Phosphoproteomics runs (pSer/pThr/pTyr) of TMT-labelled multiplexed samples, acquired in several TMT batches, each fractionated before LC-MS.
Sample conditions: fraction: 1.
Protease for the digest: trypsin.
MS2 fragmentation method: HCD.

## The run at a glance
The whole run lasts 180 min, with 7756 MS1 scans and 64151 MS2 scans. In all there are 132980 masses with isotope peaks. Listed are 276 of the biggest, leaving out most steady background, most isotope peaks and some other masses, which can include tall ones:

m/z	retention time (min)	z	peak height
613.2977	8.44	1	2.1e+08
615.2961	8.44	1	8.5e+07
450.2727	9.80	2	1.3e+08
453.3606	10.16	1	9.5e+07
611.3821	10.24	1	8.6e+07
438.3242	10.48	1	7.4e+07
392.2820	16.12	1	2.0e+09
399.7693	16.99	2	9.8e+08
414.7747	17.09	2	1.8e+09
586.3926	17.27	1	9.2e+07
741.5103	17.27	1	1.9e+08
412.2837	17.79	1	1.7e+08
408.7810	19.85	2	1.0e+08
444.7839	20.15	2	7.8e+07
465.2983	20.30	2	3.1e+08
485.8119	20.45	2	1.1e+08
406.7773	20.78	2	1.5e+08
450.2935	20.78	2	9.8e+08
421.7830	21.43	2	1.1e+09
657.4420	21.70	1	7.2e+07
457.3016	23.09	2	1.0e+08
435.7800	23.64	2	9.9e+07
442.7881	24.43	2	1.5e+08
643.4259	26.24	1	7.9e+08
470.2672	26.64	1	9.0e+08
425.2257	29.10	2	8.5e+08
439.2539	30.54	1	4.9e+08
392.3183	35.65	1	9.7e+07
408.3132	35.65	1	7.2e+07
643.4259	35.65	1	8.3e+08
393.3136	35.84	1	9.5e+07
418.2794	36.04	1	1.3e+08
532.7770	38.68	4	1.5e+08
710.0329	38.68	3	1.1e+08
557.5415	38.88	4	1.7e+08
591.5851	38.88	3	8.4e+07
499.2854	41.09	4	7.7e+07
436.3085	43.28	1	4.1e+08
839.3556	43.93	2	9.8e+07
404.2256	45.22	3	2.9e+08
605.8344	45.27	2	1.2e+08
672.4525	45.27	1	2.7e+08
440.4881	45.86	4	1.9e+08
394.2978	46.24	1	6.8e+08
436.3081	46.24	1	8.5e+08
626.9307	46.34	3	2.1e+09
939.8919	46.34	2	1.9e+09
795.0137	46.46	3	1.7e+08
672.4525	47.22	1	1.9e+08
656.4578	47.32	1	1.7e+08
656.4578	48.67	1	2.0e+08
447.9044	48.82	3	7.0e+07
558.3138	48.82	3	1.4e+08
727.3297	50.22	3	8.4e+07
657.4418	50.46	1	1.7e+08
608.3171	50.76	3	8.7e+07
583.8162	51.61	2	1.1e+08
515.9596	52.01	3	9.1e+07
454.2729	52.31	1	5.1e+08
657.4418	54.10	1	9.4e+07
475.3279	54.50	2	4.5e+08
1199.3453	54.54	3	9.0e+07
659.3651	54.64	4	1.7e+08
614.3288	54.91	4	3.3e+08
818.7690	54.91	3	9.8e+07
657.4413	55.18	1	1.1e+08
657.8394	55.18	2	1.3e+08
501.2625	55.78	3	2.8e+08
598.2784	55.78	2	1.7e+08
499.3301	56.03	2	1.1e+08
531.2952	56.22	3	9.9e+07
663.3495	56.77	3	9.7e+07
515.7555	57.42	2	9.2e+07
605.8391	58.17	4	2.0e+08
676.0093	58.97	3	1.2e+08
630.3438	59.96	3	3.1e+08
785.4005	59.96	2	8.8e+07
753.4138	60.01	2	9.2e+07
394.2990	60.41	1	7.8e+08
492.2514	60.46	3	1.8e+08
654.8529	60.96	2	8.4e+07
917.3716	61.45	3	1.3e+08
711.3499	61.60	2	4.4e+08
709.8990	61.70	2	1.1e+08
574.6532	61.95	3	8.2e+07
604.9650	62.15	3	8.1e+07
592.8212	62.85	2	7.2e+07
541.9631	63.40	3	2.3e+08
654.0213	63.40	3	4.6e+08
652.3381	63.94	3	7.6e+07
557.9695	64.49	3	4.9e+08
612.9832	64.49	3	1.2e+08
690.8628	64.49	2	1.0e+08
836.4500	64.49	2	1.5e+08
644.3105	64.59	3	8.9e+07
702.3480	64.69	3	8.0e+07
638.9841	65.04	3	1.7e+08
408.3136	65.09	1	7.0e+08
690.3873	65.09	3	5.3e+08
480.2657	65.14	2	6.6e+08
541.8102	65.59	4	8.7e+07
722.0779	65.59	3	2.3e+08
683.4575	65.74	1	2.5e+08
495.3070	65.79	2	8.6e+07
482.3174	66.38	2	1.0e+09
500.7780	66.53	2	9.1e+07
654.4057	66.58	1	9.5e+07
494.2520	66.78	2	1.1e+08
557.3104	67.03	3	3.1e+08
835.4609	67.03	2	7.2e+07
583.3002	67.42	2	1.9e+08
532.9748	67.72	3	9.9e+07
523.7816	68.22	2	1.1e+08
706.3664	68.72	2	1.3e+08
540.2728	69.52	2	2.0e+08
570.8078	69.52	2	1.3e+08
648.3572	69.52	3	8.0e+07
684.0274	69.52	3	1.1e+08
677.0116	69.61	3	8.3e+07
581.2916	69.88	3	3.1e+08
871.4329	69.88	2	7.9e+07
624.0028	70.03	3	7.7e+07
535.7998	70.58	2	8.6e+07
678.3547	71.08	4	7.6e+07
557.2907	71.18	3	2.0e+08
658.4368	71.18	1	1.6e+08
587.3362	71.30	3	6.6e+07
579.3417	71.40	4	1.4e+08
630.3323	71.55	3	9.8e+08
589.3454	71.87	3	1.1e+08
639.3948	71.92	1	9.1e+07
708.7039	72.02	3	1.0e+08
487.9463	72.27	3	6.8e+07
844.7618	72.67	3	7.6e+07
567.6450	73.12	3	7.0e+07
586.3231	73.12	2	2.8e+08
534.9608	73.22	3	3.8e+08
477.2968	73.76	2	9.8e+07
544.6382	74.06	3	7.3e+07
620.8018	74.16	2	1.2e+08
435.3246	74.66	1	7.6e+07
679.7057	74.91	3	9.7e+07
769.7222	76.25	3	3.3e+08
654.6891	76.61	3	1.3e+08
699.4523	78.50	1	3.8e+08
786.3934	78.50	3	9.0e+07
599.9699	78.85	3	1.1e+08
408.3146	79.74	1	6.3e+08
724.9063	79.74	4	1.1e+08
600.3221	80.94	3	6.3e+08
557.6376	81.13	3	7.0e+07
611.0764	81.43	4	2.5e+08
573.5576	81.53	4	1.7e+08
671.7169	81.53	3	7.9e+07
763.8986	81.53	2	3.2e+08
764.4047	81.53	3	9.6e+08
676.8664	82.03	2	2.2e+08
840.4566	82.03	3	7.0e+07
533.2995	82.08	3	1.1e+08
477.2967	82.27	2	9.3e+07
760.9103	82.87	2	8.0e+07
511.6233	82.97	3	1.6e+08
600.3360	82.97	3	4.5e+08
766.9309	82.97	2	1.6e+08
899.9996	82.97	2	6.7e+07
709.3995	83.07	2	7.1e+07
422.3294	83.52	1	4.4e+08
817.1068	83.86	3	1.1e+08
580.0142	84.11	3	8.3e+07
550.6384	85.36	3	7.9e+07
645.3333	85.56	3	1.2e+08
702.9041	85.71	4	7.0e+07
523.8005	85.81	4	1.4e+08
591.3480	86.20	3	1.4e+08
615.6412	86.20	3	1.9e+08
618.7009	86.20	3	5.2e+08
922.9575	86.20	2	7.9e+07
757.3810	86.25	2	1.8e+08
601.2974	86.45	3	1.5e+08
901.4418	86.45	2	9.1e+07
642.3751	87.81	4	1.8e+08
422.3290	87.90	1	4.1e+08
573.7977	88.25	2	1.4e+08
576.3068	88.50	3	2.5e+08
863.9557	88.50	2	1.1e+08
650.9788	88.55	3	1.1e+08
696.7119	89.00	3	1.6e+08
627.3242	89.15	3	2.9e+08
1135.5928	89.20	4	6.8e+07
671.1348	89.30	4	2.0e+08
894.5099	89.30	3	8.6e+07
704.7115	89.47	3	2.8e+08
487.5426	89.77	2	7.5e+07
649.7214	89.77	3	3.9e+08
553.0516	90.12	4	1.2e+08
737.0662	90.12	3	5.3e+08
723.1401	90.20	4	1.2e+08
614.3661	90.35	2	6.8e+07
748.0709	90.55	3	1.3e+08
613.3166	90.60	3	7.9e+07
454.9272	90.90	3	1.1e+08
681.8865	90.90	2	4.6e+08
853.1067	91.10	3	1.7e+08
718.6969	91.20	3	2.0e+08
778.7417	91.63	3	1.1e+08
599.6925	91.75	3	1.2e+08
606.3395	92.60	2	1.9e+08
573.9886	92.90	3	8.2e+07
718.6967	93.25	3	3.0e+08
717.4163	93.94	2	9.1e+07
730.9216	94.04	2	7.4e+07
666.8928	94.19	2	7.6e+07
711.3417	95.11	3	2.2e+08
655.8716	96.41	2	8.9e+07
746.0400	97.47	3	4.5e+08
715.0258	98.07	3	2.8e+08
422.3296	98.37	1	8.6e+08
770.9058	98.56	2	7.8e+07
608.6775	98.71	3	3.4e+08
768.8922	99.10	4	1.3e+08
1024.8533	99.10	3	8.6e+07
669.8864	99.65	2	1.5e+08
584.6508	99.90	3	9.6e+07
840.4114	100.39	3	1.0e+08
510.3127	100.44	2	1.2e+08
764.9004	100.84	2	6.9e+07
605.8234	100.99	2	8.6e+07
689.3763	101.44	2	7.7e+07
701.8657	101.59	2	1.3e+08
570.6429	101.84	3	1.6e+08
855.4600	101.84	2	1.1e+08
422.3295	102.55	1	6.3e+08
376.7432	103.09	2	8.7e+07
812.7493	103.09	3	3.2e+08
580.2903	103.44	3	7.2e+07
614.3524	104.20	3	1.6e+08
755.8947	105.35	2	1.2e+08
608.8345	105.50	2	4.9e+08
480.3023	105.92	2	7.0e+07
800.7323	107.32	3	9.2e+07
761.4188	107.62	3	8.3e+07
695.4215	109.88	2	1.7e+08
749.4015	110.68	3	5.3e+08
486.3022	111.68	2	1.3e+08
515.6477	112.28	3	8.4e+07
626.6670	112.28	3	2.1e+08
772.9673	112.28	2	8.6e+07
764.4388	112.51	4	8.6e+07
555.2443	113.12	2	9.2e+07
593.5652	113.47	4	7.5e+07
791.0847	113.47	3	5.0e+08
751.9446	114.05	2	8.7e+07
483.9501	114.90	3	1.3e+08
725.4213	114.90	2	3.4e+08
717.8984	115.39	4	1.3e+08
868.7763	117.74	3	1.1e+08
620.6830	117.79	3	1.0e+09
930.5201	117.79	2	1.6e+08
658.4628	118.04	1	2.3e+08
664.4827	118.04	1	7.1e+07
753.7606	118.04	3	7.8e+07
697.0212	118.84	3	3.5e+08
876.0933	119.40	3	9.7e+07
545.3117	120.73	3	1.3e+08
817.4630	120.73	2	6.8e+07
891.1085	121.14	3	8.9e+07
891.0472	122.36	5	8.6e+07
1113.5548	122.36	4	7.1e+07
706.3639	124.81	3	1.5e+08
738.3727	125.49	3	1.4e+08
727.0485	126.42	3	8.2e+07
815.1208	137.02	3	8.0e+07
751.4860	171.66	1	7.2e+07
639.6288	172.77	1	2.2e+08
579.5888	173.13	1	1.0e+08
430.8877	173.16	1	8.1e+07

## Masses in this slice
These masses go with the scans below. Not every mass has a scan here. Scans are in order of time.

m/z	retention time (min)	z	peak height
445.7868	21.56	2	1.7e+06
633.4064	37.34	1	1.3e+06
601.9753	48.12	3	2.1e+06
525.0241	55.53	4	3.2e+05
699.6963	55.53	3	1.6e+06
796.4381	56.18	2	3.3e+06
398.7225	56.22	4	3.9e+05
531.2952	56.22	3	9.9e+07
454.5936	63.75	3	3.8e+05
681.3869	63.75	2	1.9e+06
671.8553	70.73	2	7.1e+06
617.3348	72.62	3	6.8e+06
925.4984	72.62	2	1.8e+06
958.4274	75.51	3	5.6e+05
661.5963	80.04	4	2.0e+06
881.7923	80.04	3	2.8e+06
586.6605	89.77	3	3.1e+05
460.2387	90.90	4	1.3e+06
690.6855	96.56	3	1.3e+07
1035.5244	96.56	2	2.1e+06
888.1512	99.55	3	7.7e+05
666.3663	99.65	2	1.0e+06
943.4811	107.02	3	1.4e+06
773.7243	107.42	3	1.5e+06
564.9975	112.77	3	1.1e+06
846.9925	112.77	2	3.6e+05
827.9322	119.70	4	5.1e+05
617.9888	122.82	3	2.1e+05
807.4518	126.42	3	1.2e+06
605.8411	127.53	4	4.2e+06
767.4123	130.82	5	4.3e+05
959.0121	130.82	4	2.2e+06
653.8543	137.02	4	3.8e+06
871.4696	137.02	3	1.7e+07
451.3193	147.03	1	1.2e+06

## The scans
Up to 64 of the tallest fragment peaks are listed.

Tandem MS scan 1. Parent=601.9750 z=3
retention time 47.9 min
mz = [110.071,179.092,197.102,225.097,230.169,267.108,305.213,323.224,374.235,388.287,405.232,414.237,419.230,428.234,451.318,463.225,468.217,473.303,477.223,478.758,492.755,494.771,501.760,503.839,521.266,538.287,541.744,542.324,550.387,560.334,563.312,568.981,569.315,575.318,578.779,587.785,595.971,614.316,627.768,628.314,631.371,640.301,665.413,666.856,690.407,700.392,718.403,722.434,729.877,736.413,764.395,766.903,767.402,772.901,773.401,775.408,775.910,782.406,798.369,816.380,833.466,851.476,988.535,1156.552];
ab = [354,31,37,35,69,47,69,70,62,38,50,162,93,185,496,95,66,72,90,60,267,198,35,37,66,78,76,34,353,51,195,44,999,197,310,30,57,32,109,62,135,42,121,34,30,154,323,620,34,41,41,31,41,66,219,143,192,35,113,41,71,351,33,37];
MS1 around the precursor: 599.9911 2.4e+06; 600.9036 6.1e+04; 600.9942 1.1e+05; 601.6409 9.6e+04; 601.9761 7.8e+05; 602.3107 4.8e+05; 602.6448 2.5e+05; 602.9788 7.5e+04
Peaks accounted for: 110.071 H immonium, 197.102 internal SH-28, 225.097 internal SH, 267.108 internal HE, 305.213 cleaved tag, 428.234 b6-98^2, 451.318 y1, 468.217 b6-18^2, 473.303 b2-98, 477.223 b6^2, 492.755 b7-98^2, 494.771 y6^2, 521.266 b8-98^2, 538.287 y7^2, 541.744 b7^2, 550.387 y2, 560.334 b3-98, 569.315 precursor-98^3, 578.779 b9-98^2, 595.971 precursor-18^3, 627.768 b9^2, 628.314 b10-98^2, 631.371 b4-98, 640.301 b3-18, 665.413 y3, 666.856 y10^2, 718.403 b5-98, 722.434 y4, 798.369 b5-18, 816.380 b5, 833.466 y5-18, 851.476 y5, 988.535 y6, 1156.552 b9-98
Candidate: [TMTpro]-S[Phospho]VSASHEGDVK[TMTpro]
Match probability: 98%

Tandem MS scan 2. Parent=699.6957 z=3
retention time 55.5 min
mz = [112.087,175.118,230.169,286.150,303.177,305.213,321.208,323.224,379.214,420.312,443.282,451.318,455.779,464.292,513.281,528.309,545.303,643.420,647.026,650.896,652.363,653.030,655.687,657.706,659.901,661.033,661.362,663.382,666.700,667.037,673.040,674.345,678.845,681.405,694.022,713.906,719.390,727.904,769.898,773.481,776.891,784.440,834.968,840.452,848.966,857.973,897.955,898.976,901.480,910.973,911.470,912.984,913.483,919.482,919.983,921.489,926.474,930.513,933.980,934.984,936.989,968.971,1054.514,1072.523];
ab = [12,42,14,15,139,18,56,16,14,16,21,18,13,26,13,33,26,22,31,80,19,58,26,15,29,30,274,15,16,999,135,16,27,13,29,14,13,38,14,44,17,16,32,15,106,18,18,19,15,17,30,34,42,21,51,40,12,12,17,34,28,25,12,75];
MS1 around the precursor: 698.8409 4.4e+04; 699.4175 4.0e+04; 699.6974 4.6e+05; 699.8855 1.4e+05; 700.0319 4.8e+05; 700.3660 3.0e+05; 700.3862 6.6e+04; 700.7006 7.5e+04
Peaks accounted for: 112.087 R-17 immonium, 175.118 y1, 286.150 y2-17, 303.177 y2, 305.213 cleaved tag, 464.292 b5-98^2, 513.281 b5^2, 545.303 y4, 643.420 b3-98, 663.382 b9-98^2, 667.037 precursor-98^3, 674.345 y5, 678.845 y11^2, 694.022 precursor-17^3, 727.904 b10-98^2, 769.898 y13-98^2, 776.891 b10^2, 784.440 b11-98^2, 848.966 b12-98^2, 897.955 b12^2, 1054.514 y9-18, 1072.523 y9
Candidate: [TMTpro]-RLS[Phospho]QRPTAEELEQR
Match probability: 95%

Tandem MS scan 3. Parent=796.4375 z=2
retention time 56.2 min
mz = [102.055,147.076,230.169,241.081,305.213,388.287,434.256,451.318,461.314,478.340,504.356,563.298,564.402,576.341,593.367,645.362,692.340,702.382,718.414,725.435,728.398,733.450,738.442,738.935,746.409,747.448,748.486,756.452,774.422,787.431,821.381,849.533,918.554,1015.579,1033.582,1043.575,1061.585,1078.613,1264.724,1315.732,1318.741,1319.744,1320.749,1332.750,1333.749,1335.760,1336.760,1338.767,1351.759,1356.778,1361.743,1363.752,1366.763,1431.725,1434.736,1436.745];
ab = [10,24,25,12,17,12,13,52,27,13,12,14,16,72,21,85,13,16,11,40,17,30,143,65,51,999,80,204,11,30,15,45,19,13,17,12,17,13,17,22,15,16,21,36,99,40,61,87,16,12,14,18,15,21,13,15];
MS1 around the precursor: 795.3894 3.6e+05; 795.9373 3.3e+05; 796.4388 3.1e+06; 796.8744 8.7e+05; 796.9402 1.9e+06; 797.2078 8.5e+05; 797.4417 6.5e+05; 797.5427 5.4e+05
Peaks accounted for: 305.213 cleaved tag, 451.318 y1, 461.314 b1, 564.402 y2, 576.341 b2, 645.362 b3-98, 746.409 b4-98, 747.448 precursor-98^2, 748.486 y4, 787.431 precursor-18^2, 849.533 y5, 918.554 y6-98, 1033.582 y7-98, 1043.575 b7-98
Candidate: [TMTpro]-RDS[Phospho]TPSLK[TMTpro]
Match probability: 95%

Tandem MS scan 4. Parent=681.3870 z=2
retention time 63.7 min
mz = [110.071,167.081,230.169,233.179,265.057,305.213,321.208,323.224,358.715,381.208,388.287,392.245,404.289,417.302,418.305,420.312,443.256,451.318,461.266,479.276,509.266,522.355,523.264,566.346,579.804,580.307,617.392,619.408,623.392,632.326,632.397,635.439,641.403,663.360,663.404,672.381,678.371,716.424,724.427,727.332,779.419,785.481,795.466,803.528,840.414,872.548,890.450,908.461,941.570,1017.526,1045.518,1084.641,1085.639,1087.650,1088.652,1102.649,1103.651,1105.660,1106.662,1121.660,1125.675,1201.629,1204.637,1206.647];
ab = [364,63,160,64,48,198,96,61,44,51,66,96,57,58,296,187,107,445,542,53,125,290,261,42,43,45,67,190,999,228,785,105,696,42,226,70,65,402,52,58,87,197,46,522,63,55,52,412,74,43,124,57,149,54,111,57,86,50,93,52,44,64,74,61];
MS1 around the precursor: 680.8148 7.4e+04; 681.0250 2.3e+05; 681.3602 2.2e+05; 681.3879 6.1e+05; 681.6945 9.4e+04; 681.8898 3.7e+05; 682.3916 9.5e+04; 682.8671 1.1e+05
Peaks accounted for: 305.213 cleaved tag, 392.245 b1, 451.318 y1, 461.266 b2-98, 522.355 y2, 632.397 precursor-98^2, 635.439 y3, 672.381 precursor-18^2, 727.332 b4, 803.528 y5, 840.414 b5, 872.548 y6-98
Candidate: [TMTpro]-SS[Phospho]PALAK[TMTpro]
Match probability: 99%

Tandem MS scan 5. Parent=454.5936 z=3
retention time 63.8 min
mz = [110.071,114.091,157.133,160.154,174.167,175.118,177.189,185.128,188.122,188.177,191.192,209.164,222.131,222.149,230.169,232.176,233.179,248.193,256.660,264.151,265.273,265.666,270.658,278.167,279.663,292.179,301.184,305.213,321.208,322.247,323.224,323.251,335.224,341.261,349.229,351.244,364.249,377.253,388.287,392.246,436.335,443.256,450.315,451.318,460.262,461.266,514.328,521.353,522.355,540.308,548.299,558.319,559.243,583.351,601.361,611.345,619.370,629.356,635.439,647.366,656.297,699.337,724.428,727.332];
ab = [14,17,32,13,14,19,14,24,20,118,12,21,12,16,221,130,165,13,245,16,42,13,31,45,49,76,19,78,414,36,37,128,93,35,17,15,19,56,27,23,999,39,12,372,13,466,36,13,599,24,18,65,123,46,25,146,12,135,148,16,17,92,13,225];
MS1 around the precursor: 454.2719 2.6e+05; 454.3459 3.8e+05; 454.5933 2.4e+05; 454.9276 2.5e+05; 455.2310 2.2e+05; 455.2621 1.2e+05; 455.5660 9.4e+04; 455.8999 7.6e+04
Same neutral mass as scan 4, at another charge and at about the same time. The peaks in common include that scan's b1, b4, y1, y2 and y3.
Peaks accounted for: 305.213 cleaved tag, 364.249 a1, 392.246 b1, 451.318 y1, 461.266 b2-98, 522.355 y2, 558.319 b3-98, 559.243 b2, 629.356 b4-98, 635.439 y3, 656.297 b3, 699.337 a4, 727.332 b4
Candidate: [TMTpro]-SS[Phospho]PALAK[TMTpro]
Match probability: 98%

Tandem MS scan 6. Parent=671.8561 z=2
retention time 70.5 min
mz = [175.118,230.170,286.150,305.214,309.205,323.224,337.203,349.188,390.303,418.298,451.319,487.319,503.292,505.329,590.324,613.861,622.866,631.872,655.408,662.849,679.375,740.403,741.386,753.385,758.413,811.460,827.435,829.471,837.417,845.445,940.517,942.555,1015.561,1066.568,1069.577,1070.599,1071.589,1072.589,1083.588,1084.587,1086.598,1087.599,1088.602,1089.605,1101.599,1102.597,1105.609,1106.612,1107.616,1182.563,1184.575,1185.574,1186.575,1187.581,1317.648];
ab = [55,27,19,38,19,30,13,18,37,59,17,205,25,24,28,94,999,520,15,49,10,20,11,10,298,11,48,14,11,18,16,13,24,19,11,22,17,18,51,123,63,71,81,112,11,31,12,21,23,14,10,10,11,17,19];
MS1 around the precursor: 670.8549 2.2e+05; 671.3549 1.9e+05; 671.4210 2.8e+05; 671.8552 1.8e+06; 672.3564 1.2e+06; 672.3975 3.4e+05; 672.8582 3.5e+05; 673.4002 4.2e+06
Peaks accounted for: 175.118 y1, 286.150 y2-17, 305.214 cleaved tag, 390.303 a1, 418.298 b1, 487.319 b2-98, 503.292 y4, 590.324 y5, 622.866 precursor-98^2, 655.408 b4-98, 662.849 precursor-18^2, 740.403 y7-18, 741.386 y7-17, 753.385 b4, 758.413 y7, 827.435 y8-98, 829.471 b6-98, 942.555 b7-98
Candidate: [TMTpro]-IS[Phospho]PASSLQR
Match probability: 99%

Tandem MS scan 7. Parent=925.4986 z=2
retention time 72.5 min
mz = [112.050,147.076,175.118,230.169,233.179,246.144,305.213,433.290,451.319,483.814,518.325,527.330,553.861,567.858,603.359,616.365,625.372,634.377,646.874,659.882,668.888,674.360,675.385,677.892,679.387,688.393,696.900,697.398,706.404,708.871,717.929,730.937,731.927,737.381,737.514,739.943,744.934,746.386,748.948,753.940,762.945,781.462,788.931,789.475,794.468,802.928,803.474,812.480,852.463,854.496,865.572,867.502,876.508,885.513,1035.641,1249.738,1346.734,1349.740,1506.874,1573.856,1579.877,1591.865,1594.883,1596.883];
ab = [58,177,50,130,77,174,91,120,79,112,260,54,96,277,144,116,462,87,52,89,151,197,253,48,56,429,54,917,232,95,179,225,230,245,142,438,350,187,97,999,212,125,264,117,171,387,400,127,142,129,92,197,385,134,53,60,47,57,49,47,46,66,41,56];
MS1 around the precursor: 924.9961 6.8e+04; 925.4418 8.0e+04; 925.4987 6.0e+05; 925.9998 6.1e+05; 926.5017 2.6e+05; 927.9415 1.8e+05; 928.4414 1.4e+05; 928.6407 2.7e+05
Peaks accounted for: 147.076 y1, 246.144 y2, 305.213 cleaved tag, 567.858 b5-98^2, 625.372 b6-98^2, 668.888 b7-98^2, 674.360 b6^2, 697.398 b8-98^2, 708.871 b7-18^2, 737.381 b8-18^2, 737.514 b1, 746.386 b8^2, 753.940 b9-98^2, 802.928 b9^2, 803.474 b10-98^2, 852.463 b10^2, 865.572 b2, 876.508 precursor-98^2, 1035.641 b4-98, 1249.738 b6-98, 1506.874 b9-98
Candidate: [TMTpro]-K[TMTpro]QTS[Phospho]VDSGIVQ
Match probability: 95%

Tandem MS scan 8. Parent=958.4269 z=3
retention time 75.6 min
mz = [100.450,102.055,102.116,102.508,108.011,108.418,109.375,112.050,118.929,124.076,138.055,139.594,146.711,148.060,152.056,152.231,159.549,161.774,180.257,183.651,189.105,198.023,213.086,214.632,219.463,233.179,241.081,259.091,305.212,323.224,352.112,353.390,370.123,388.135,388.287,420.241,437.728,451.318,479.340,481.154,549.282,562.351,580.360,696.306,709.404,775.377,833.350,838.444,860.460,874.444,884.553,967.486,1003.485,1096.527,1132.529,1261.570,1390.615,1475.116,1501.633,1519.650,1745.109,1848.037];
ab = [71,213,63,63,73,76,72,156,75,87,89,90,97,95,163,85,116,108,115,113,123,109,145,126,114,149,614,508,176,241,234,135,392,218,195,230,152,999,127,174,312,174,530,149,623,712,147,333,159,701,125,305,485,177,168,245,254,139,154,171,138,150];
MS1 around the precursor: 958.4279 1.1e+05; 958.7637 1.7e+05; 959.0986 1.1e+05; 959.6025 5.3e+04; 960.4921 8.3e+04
Peaks accounted for: 102.055 E immonium, 241.081 internal EE-18, 259.091 internal EE, 305.212 cleaved tag, 370.123 internal EEE-18, 388.135 internal EEE, 420.241 b1, 451.318 y1, 549.282 b2, 562.351 y2-18, 580.360 y2, 709.404 y3, 775.377 b4, 838.444 y4, 874.444 b5, 967.486 y5, 1003.485 b6, 1096.527 y6, 1132.529 b7, 1261.570 b8, 1390.615 b9, 1501.633 b10-18, 1519.650 b10
Candidate: [TMTpro]-DEPEVEEEEEEEEEEEEK[TMTpro]
Match probability: 99%

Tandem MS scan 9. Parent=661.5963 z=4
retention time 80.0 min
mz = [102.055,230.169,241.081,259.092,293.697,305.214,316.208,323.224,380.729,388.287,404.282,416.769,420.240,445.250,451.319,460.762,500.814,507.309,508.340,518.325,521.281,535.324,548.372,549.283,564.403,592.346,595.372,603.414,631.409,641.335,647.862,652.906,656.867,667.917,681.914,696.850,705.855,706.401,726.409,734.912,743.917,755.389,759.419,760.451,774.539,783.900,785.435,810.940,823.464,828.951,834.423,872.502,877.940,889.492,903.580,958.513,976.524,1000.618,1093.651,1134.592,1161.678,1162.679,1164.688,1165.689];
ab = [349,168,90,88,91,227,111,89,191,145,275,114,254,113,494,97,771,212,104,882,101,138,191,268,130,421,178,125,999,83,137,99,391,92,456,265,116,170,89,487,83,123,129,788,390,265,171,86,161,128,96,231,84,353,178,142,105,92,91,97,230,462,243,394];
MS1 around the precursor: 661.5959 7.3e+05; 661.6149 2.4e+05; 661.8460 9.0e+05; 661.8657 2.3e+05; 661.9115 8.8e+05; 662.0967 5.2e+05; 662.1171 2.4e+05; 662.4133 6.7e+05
Peaks accounted for: 102.055 E immonium, 241.081 internal EE-18, 259.092 internal EE, 305.214 cleaved tag, 404.282 b1, 416.769 y5^2, 451.319 y1, 500.814 y7^2, 518.325 b2, 535.324 y8-98^2, 548.372 y2, 592.346 y9-98^2, 603.414 a3, 631.409 b3, 641.335 y9^2, 656.867 y10-98^2, 696.850 y10-18^2, 705.855 y10^2, 706.401 y11-98^2, 734.912 y12-98^2, 755.389 y11^2, 760.451 b4, 783.900 y12^2, 785.435 y13-98^2, 828.951 y14-98^2, 834.423 y13^2, 877.940 y14^2, 889.492 b5, 958.513 b6-18, 976.524 b6, 1000.618 y7, 1134.592 b8
Candidate: [TMTpro]-VNLEESTGVENS[Phospho]PAGARPK[TMTpro]
Match probability: 99%

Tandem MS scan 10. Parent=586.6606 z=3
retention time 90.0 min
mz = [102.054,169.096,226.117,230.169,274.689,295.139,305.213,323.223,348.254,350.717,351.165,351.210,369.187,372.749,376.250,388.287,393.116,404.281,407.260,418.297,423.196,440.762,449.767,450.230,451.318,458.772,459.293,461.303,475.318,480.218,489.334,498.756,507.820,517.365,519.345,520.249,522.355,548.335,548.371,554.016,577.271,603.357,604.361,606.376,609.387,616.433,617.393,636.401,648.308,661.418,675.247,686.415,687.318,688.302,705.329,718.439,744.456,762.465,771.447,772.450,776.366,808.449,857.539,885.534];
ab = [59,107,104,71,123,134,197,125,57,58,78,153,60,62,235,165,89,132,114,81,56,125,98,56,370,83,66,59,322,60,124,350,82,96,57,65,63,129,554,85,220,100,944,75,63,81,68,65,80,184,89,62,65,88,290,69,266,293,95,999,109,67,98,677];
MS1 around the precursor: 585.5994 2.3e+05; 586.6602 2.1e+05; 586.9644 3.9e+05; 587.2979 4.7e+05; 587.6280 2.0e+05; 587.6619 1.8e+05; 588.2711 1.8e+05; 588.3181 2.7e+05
Peaks accounted for: 274.689 y2^2, 305.213 cleaved tag, 404.281 b1, 449.767 y6-98^2, 450.230 y5^2, 451.318 y1, 461.303 b2, 498.756 y6^2, 548.335 b3, 548.371 y2, 617.393 y3-98, 661.418 b4, 744.456 b5-18, 762.465 b5
Candidate: [TMTpro]-VGSLTPPSS[Phospho]PK[TMTpro]
Match probability: 90%
Alternatives: [TMTpro]-VGSLTPPS[Phospho]SPK[TMTpro] (confidence 10%)
The fragments leave the site open.

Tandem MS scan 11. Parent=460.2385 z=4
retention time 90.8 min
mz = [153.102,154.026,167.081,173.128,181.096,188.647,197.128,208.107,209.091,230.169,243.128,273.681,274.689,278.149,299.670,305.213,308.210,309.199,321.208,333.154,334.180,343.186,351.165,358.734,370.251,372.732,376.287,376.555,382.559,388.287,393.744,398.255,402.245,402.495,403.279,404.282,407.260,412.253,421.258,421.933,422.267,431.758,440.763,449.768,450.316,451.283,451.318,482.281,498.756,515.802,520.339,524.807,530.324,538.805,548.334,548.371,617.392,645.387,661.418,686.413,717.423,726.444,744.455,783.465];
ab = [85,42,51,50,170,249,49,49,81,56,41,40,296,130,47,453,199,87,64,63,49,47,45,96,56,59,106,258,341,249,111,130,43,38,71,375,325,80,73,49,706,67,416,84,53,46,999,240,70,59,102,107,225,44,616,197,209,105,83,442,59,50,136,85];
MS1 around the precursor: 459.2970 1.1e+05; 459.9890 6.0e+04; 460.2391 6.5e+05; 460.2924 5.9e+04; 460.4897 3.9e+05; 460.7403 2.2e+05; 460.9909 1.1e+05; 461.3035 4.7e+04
Against scan 10, this peptide measures about 79.96 Da heavier. Recurring here: that scan's b1, b3, b4, y1, y2, y2^2 and y6^2.
Peaks accounted for: 274.689 y2^2, 305.213 cleaved tag, 309.199 y3-98^2, 376.287 a1, 404.282 b1, 449.768 y6-98^2, 451.318 y1, 498.756 y6^2, 520.339 a3, 530.324 b3-18, 548.334 b3, 548.371 y2, 617.392 y3-98, 661.418 b4, 744.455 b5-98
Candidate: [TMTpro]-VGSLT[Phospho]PPSS[Phospho]PK[TMTpro]
Match probability: 95%

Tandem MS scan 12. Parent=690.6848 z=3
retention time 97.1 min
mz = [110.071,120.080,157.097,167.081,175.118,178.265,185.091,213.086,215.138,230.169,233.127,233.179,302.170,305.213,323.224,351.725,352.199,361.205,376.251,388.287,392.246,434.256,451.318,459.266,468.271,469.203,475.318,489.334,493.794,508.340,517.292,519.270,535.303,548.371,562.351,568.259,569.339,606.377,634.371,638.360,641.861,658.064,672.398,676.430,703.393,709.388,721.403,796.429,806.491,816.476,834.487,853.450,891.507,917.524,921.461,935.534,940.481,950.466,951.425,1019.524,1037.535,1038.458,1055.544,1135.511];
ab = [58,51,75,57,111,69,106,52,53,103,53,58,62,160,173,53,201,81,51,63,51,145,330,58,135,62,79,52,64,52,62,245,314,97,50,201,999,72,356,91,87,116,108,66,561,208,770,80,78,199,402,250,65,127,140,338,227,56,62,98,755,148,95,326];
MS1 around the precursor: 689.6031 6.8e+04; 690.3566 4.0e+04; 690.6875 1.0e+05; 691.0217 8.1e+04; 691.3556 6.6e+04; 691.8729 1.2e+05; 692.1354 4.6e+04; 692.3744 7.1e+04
Peaks accounted for: 157.097 internal PS-28, 167.081 internal PS-18, 175.118 y1, 185.091 internal PS, 215.138 internal LT, 302.170 internal SLT, 305.213 cleaved tag, 434.256 b1, 517.292 b2-18, 519.270 y11-98^2, 535.303 b2, 568.259 y11^2, 569.339 y5, 606.377 a3, 634.371 b3, 638.360 y6-98, 703.393 b4-18, 721.403 b4, 796.429 y8-98, 806.491 a5, 816.476 b5-18, 834.487 b5, 853.450 y9-98, 917.524 b6-18, 935.534 b6, 940.481 y10-98, 951.425 y9, 1037.535 y11-98, 1038.458 y10, 1135.511 y11
Candidate: [TMTpro]-ETVSLTPSGSAS[Phospho]PPSLR
Match probability: 98%

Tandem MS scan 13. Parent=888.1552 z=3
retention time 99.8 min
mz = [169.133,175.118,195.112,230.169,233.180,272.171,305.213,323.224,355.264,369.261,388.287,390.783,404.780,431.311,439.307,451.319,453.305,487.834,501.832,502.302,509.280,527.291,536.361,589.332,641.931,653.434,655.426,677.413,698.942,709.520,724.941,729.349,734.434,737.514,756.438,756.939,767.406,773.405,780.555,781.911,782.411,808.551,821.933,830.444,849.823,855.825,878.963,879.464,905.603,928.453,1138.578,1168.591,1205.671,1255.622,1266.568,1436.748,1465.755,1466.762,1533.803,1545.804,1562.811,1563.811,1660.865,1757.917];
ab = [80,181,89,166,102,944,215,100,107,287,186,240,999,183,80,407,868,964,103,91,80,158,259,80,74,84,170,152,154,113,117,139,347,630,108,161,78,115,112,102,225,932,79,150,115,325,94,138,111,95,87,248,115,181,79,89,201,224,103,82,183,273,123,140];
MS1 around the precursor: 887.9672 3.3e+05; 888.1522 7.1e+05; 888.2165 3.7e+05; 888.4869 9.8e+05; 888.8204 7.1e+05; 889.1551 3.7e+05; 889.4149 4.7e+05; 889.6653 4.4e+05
Peaks accounted for: 175.118 y1, 195.112 internal PP, 272.171 y2, 305.213 cleaved tag, 369.261 b1^2, 404.780 b2^2, 453.305 b3^2, 501.832 b4^2, 502.302 internal PPPPI, 527.291 y5-98, 589.332 internal PPPPIS, 655.426 b7^2, 698.942 b8^2, 709.520 a1, 729.349 y7-98, 737.514 b1, 780.555 a2, 781.911 y15-98^2, 808.551 b2, 878.963 y17-98^2, 879.464 y17-98^2 isotope, 905.603 b3, 1168.591 y11-98, 1255.622 y12-98, 1266.568 y11, 1465.755 y14-98, 1466.762 y14-98 isotope, 1562.811 y15-98, 1563.811 y15-98 isotope
Candidate: [TMTpro]-K[TMTpro]APPPPISPTQLSDVSS[Phospho]PR
Match probability: 85%
Alternatives: [TMTpro]-K[TMTpro]APPPPISPTQLSDVS[Phospho]SPR (confidence 10%)
The fragments leave the site open.

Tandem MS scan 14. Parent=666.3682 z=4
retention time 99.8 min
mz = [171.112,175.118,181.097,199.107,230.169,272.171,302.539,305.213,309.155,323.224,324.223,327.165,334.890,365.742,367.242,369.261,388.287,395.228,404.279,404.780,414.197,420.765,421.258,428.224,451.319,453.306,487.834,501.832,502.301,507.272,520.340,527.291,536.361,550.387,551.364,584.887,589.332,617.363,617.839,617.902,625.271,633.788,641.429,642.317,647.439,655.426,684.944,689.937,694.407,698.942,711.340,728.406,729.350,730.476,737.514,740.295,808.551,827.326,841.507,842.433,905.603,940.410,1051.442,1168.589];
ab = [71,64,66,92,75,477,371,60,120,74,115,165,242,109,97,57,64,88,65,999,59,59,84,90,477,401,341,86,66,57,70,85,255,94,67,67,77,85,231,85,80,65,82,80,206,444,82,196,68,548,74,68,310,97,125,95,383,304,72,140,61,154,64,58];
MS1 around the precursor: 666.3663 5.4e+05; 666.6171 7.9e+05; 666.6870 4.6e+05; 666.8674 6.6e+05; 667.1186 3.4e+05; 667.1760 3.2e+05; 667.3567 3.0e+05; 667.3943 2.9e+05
Same neutral mass as scan 13, at another charge and at about the same time. The peaks in common include that scan's b2^2, b3, b3^2, b4^2, b7^2, b8^2, y1 and y2.
Peaks accounted for: 171.112 internal PT-28, 175.118 y1, 181.097 internal PT-18, 199.107 internal PT, 272.171 y2, 305.213 cleaved tag, 309.155 internal PTQ-18, 327.165 internal PTQ, 369.261 b1^2, 395.228 internal PPIS, 404.780 b2^2, 414.197 internal SPTQ, 428.224 y4-98, 453.306 b3^2, 501.832 b4^2, 502.301 internal PPPPI, 527.291 y5-98, 589.332 internal PPPPIS, 625.271 y5, 633.788 y11^2, 642.317 y6-98, 655.426 b7^2, 689.937 b8-18^2, 698.942 b8^2, 729.350 y7-98, 737.514 b1, 740.295 y6, 808.551 b2, 827.326 y7, 842.433 y8-98, 905.603 b3, 940.410 y8, 1051.442 y9-17, 1168.589 y11-98
Candidate: [TMTpro]-K[TMTpro]APPPPISPTQLSDVSS[Phospho]PR
Match probability: 85%
Alternatives: [TMTpro]-K[TMTpro]APPPPISPTQLSDVS[Phospho]SPR (confidence 10%)
The fragments leave the site open.

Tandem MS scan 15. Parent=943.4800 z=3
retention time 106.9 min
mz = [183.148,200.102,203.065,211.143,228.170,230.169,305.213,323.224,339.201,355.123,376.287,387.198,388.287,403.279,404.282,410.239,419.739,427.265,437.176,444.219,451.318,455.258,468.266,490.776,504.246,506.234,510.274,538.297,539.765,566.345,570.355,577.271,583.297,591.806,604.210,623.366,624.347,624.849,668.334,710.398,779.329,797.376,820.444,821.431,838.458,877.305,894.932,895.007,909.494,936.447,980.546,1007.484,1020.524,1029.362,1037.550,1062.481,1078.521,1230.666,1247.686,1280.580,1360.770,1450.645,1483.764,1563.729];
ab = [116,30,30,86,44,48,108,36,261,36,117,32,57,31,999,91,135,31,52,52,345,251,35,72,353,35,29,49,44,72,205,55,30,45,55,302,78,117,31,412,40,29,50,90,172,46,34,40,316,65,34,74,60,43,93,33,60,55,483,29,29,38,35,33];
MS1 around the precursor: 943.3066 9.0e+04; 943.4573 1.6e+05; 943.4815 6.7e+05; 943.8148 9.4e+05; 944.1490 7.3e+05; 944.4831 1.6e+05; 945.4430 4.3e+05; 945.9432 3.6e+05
Peaks accounted for: 183.148 internal LP-28, 200.102 internal QA, 203.065 internal SD, 211.143 internal LP, 305.213 cleaved tag, 339.201 internal PLQ, 376.287 a1, 404.282 b1, 410.239 internal PLQA, 451.318 y1, 510.274 y7-18^2, 538.297 internal PLQAQ, 566.345 y2, 570.355 b3-98, 604.210 internal PS[Phospho]PGNA, 623.366 y3, 624.347 y9^2, 624.849 y9^2 isotope, 668.334 b3, 710.398 y4, 820.444 y5-18, 821.431 y5-17, 838.458 y5, 909.494 y6, 936.447 b6, 980.546 b8-98, 1007.484 b7, 1020.524 y7-17, 1037.550 y7, 1078.521 b8, 1230.666 y9-17, 1247.686 y9, 1280.580 b10, 1360.770 y10, 1450.645 b12-18, 1483.764 b13-98, 1563.729 b13-18
Candidate: [TMTpro]-VPS[Phospho]PGNAASDSTLPLQAQSGDK[TMTpro]
Match probability: 99%

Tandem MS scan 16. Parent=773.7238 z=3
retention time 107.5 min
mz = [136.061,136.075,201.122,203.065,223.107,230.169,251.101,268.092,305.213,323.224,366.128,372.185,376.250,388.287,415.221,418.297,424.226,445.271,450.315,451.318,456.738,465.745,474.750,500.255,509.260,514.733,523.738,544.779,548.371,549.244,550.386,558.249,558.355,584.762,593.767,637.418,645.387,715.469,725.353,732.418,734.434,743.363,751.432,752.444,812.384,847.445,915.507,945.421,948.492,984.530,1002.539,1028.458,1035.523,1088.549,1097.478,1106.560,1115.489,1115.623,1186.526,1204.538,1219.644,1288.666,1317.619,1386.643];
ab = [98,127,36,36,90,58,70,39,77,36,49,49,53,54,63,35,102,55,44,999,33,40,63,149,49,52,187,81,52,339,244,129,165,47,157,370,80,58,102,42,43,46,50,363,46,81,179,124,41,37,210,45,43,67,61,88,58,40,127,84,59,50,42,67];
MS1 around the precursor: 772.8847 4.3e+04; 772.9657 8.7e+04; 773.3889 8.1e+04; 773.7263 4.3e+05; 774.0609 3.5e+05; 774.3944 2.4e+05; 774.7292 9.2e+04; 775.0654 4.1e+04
Peaks accounted for: 136.075 Y immonium, 201.122 internal LS, 203.065 internal SD, 223.107 internal SY-28, 251.101 internal SY, 305.213 cleaved tag, 366.128 internal SYD, 376.250 b1, 445.271 b2-98, 451.318 y1, 550.386 y2, 558.355 b3-98, 637.418 y3, 645.387 b4-98, 725.353 b4-18, 732.418 b5-98, 734.434 y4-18, 743.363 b4, 752.444 y4, 812.384 b5-18, 847.445 b6-98, 915.507 y5, 945.421 b6, 948.492 b7-98, 984.530 y6-18, 1002.539 y6, 1028.458 b7-18, 1035.523 b8-98, 1106.560 b9-98, 1115.489 b8-18, 1115.623 y7, 1186.526 b9-18, 1204.538 b9, 1219.644 b10-98, 1317.619 b10, 1386.643 b11-18
Candidate: [TMTpro]-AS[Phospho]LSSDTSALSYDSVK[TMTpro]
Match probability: 98%

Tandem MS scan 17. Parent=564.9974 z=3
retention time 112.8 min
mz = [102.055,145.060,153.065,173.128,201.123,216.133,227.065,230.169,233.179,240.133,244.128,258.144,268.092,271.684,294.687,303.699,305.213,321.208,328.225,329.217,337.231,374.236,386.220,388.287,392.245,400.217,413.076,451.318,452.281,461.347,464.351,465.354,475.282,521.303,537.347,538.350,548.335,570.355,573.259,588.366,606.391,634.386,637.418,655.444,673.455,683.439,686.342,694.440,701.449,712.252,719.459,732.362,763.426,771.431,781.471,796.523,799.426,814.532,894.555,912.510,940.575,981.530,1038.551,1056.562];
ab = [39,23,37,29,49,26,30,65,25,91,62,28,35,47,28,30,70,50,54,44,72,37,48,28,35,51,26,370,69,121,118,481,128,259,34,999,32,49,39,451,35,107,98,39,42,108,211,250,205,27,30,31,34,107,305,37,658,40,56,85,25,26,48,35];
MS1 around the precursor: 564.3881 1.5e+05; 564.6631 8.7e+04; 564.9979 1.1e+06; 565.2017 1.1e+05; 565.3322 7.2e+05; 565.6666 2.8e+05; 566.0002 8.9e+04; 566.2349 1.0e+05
Peaks accounted for: 145.060 internal SG, 173.128 internal IS-28, 201.123 internal IS, 240.133 internal ISG-18, 244.128 internal SGV, 258.144 internal ISG, 305.213 cleaved tag, 392.245 b1, 451.318 y1, 475.282 b2-98, 538.350 y2, 573.259 b2, 588.366 b3-98, 637.418 y3, 686.342 b3, 694.440 y4, 701.449 b4-98, 771.431 a4, 781.471 y5, 799.426 b4, 814.532 b5-98, 894.555 y6, 912.510 b5, 981.530 b6-18, 1038.551 b7-18, 1056.562 b7
Candidate: [TMTpro]-ST[Phospho]LIISGVSK[TMTpro]
Match probability: 90%
Alternatives: [TMTpro]-S[Phospho]TLIISGVSK[TMTpro] (confidence 5%)
The fragments leave the site open.

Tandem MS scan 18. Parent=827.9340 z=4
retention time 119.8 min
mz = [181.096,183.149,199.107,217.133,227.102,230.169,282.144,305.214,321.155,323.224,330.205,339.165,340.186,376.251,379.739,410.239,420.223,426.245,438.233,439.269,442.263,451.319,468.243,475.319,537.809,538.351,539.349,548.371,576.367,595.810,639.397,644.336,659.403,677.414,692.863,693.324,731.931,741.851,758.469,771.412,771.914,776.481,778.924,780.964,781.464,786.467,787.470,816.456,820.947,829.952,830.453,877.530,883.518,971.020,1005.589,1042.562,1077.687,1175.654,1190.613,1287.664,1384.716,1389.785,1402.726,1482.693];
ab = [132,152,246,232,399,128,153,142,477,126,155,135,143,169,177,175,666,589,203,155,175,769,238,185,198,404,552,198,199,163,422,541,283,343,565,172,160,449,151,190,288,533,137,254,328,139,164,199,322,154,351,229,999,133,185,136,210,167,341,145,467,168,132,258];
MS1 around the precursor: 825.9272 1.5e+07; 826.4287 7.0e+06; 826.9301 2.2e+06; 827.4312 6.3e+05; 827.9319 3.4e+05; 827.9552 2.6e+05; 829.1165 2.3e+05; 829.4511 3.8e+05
Peaks accounted for: 305.214 cleaved tag, 339.165 internal PGPS, 376.251 b1, 426.245 y4, 438.233 internal PGPSV, 475.319 b2, 548.371 a3, 576.367 b3, 595.810 y11-98^2, 644.336 y12-98^2, 659.403 b4-18, 677.414 b4, 692.863 y13-98^2, 693.324 y12^2, 741.851 y13^2, 758.469 b5-18, 776.481 b5, 877.530 b6, 1005.589 b7, 1175.654 b9-18, 1190.613 y11-98, 1287.664 y12-98, 1384.716 y13-98, 1389.785 b11, 1482.693 y13
Candidate: [TMTpro]-AVTTVTQSTPVPGPSVPPPEELQVS[Phospho]PGPR
Match probability: 85%

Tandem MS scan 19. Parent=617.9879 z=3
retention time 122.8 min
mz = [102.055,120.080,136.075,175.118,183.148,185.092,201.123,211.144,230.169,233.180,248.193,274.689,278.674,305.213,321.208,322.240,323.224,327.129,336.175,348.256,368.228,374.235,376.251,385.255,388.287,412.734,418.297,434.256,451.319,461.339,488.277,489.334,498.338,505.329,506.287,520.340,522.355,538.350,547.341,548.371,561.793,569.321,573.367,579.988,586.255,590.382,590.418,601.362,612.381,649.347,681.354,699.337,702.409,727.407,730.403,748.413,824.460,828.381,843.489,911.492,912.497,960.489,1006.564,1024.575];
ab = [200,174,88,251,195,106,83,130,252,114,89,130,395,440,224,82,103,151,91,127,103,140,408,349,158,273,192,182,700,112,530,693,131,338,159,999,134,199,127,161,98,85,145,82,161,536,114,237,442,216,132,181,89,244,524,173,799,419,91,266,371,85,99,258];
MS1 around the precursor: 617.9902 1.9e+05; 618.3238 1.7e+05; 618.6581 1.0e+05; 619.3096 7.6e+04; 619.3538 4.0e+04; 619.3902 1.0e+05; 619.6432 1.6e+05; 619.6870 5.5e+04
Peaks accounted for: 102.055 E immonium, 175.118 y1, 305.213 cleaved tag, 327.129 internal PDN, 368.228 y3-17, 385.255 y3, 412.734 y7^2, 488.277 b2-98, 498.338 y4, 586.255 b2, 601.362 b3-98, 612.381 y5, 699.337 b3, 727.407 y6, 730.403 b4-98, 824.460 y7, 828.381 b4, 843.489 b5-98, 911.492 y8, 1006.564 y9-18, 1024.575 y9
Candidate: [TMTpro]-S[Phospho]NLELSPDNLPLR
Match probability: 99%

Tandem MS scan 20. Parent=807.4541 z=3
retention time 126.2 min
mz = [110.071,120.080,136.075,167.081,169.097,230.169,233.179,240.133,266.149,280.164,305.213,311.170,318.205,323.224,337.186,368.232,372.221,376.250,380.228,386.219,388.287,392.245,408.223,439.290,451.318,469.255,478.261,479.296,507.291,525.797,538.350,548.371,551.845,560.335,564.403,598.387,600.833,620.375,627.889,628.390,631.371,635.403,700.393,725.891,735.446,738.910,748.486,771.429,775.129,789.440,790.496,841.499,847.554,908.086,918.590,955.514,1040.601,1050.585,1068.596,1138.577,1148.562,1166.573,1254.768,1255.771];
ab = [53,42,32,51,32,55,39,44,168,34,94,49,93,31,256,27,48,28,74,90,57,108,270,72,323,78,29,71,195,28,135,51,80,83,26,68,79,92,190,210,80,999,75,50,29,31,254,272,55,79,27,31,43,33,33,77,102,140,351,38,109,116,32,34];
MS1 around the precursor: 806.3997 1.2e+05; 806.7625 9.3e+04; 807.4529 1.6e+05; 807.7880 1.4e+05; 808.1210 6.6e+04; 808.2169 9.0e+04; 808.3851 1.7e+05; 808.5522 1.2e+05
Peaks accounted for: 169.097 internal PA, 240.133 internal PAA, 266.149 internal PPA, 305.213 cleaved tag, 311.170 internal PAAA, 318.205 y3^2, 337.186 internal PPAA, 392.245 b1, 408.223 internal PPAAA, 451.318 y1, 507.291 internal PPAAAV, 538.350 y2, 560.335 b3, 627.889 y10^2, 628.390 y10^2 isotope, 631.371 b4, 635.403 y3, 700.393 b5-98, 748.486 y4, 771.429 b6-98, 847.554 y5, 918.590 y6, 955.514 b8-98, 1068.596 b9-98, 1138.577 a9, 1148.562 b9-18, 1166.573 b9, 1254.768 y10, 1255.771 y10 isotope
Candidate: [TMTpro]-SPAAS[Phospho]APSLPPAAAVLPSK[TMTpro]
Match probability: 80%
Alternatives: [TMTpro]-SPAASAPS[Phospho]LPPAAAVLPSK[TMTpro] (confidence 20%)
The fragments leave the site open.

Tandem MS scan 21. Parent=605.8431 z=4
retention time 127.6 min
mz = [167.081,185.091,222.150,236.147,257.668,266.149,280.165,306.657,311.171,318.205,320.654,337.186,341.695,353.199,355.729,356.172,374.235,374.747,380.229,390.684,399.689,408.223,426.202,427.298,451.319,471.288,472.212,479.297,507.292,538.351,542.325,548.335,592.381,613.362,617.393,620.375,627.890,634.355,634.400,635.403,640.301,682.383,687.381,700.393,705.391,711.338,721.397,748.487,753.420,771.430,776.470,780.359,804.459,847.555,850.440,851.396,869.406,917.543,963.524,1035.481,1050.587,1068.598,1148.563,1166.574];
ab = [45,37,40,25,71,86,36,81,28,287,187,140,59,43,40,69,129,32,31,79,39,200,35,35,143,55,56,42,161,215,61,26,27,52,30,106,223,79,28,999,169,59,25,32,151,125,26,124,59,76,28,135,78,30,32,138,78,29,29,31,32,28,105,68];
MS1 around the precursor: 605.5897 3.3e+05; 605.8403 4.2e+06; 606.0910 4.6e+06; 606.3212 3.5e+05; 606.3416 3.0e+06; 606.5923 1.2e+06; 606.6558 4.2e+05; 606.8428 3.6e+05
Peaks accounted for: 167.081 internal PS-18, 185.091 internal PS, 266.149 internal PPA, 311.171 internal PAAA, 318.205 y3^2, 337.186 internal PPAA, 374.747 y4^2, 408.223 internal PPAAA, 451.319 y1, 471.288 b2-98, 472.212 b1, 507.292 internal PPAAAV, 538.351 y2, 542.325 b3-98, 613.362 b4-98, 617.393 y3-18, 627.890 y10^2, 635.403 y3, 640.301 b3, 700.393 b5-98, 711.338 b4, 748.487 y4, 771.430 b6-98, 776.470 y13^2, 780.359 b5-18, 847.555 y5, 851.396 b6-18, 869.406 b6, 917.543 y17-18^2, 1035.481 b8-18, 1068.598 b9-98, 1148.563 b9-18, 1166.574 b9
Candidate: [TMTpro]-S[Phospho]PAASAPSLPPAAAVLPSK[TMTpro]
Match probability: 99%

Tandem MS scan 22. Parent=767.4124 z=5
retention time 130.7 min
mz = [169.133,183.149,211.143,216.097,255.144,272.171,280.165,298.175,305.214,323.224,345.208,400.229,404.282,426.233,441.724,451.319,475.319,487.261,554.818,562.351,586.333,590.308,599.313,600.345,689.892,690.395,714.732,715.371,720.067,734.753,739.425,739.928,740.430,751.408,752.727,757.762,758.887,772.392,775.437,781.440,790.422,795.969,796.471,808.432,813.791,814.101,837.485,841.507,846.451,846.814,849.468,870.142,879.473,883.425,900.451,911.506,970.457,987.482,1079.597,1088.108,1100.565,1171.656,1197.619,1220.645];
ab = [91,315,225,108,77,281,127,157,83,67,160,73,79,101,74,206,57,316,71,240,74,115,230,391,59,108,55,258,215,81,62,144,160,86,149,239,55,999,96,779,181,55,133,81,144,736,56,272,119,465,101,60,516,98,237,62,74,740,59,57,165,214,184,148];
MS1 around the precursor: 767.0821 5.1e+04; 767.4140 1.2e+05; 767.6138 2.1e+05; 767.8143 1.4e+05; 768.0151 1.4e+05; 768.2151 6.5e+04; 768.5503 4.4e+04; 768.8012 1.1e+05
Peaks accounted for: 183.149 internal PL-28, 211.143 internal PL, 216.097 internal SQ, 255.144 y2-17, 272.171 y2, 280.165 internal SPL-18, 298.175 internal SPL, 305.214 cleaved tag, 400.229 y3, 404.282 b1, 426.233 internal PLSQ, 441.724 y8-18^2, 475.319 b2, 487.261 y4, 562.351 b3, 590.308 y11-18^2, 599.313 y11^2, 600.345 y5, 715.371 y6, 739.425 b12-98^2, 752.727 b19^3, 772.392 y7, 790.422 b20^3, 814.101 b21^3, 841.507 b6-98, 846.451 b22^3, 879.473 b23^3, 883.425 y8-17, 900.451 y8, 911.506 b15-98^2, 970.457 y9-17, 987.482 y9, 1079.597 b19-98^2, 1100.565 y10, 1171.656 b21-98^2, 1197.619 y11, 1220.645 b21^2
Candidate: [TMTpro]-VASPLS[Phospho]PTSLTHTSRPPAALAPVPLSQGDLSQPR
Match probability: 90%

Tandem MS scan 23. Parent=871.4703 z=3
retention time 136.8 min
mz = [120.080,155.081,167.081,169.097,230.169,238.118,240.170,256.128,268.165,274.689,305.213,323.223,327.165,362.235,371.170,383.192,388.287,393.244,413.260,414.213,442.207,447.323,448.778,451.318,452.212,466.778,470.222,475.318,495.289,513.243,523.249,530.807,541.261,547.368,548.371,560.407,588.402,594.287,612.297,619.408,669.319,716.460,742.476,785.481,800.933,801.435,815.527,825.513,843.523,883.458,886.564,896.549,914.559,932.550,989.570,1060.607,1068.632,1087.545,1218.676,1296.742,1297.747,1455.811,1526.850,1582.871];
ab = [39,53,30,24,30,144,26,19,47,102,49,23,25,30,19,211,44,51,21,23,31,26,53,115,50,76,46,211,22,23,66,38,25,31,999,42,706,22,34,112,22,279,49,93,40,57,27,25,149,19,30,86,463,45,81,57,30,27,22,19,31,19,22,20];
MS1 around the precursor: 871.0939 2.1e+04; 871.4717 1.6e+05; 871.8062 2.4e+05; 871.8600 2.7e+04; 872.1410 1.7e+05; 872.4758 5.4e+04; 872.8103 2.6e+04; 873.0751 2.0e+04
Peaks accounted for: 120.080 F immonium, 155.081 internal PG, 169.097 internal AP, 238.118 internal PGT-18, 256.128 internal PGT, 268.165 internal LPG, 274.689 y2^2, 305.213 cleaved tag, 327.165 internal PGTA, 362.235 b1, 383.192 internal PGLD, 393.244 y5-98^2, 447.323 a2, 451.318 y1, 466.778 y6-98^2, 470.222 internal PGLDS, 475.318 b2, 495.289 y7-98^2, 530.807 y8-98^2, 541.261 internal PGLDSA, 548.371 y2, 560.407 a3, 588.402 b3, 619.408 y3, 716.460 y4, 742.476 b5, 785.481 y5-98, 800.933 y14-98^2, 801.435 y14-98^2 isotope, 815.527 a6, 825.513 b6-18, 843.523 b6, 883.458 y5, 886.564 a7, 896.549 b7-18, 914.559 b7, 932.550 y6-98, 989.570 y7-98, 1060.607 y8-98, 1068.632 b9, 1087.545 y7, 1218.676 y10-98, 1296.742 b11, 1582.871 b15
Candidate: [TMTpro]-GLLPGTAPGLDSAAGFS[Phospho]PAPK[TMTpro]
Match probability: 99%

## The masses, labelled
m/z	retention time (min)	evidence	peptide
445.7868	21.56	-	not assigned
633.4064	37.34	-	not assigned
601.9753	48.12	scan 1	[TMTpro]-S[Phospho]VSASHEGDVK[TMTpro]
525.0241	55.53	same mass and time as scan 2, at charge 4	[TMTpro]-RLS[Phospho]QRPTAEELEQR
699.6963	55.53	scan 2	[TMTpro]-RLS[Phospho]QRPTAEELEQR
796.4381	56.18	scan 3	[TMTpro]-RDS[Phospho]TPSLK[TMTpro]
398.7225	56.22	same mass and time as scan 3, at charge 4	[TMTpro]-RDS[Phospho]TPSLK[TMTpro]
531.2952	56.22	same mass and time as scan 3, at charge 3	[TMTpro]-RDS[Phospho]TPSLK[TMTpro]
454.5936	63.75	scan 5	[TMTpro]-SS[Phospho]PALAK[TMTpro]
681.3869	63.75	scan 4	[TMTpro]-SS[Phospho]PALAK[TMTpro]
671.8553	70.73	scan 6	[TMTpro]-IS[Phospho]PASSLQR
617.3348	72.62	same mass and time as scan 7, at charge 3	[TMTpro]-K[TMTpro]QTS[Phospho]VDSGIVQ
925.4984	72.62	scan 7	[TMTpro]-K[TMTpro]QTS[Phospho]VDSGIVQ
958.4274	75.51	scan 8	[TMTpro]-DEPEVEEEEEEEEEEEEK[TMTpro]
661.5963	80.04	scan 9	[TMTpro]-VNLEESTGVENS[Phospho]PAGARPK[TMTpro]
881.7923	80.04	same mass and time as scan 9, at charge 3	[TMTpro]-VNLEESTGVENS[Phospho]PAGARPK[TMTpro]
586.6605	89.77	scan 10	[TMTpro]-VGSLTPPSS[Phospho]PK[TMTpro] (site uncertain)
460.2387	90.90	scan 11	[TMTpro]-VGSLT[Phospho]PPSS[Phospho]PK[TMTpro]
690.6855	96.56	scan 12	[TMTpro]-ETVSLTPSGSAS[Phospho]PPSLR
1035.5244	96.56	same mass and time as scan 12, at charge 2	[TMTpro]-ETVSLTPSGSAS[Phospho]PPSLR
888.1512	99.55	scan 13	[TMTpro]-K[TMTpro]APPPPISPTQLSDVSS[Phospho]PR (site uncertain)
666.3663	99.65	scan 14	[TMTpro]-K[TMTpro]APPPPISPTQLSDVSS[Phospho]PR (site uncertain)
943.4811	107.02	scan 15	[TMTpro]-VPS[Phospho]PGNAASDSTLPLQAQSGDK[TMTpro]
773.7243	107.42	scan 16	[TMTpro]-AS[Phospho]LSSDTSALSYDSVK[TMTpro]
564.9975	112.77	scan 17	[TMTpro]-ST[Phospho]LIISGVSK[TMTpro] (site uncertain)
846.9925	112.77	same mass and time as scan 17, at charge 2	[TMTpro]-ST[Phospho]LIISGVSK[TMTpro] (site uncertain)
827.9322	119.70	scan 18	[TMTpro]-AVTTVTQSTPVPGPSVPPPEELQVS[Phospho]PGPR
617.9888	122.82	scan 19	[TMTpro]-S[Phospho]NLELSPDNLPLR
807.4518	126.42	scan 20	[TMTpro]-SPAAS[Phospho]APSLPPAAAVLPSK[TMTpro] (site uncertain)
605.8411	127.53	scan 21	[TMTpro]-S[Phospho]PAASAPSLPPAAAVLPSK[TMTpro]
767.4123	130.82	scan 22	[TMTpro]-VASPLS[Phospho]PTSLTHTSRPPAALAPVPLSQGDLSQPR
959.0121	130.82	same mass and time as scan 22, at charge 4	[TMTpro]-VASPLS[Phospho]PTSLTHTSRPPAALAPVPLSQGDLSQPR
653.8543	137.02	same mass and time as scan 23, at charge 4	[TMTpro]-GLLPGTAPGLDSAAGFS[Phospho]PAPK[TMTpro]
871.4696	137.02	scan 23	[TMTpro]-GLLPGTAPGLDSAAGFS[Phospho]PAPK[TMTpro]
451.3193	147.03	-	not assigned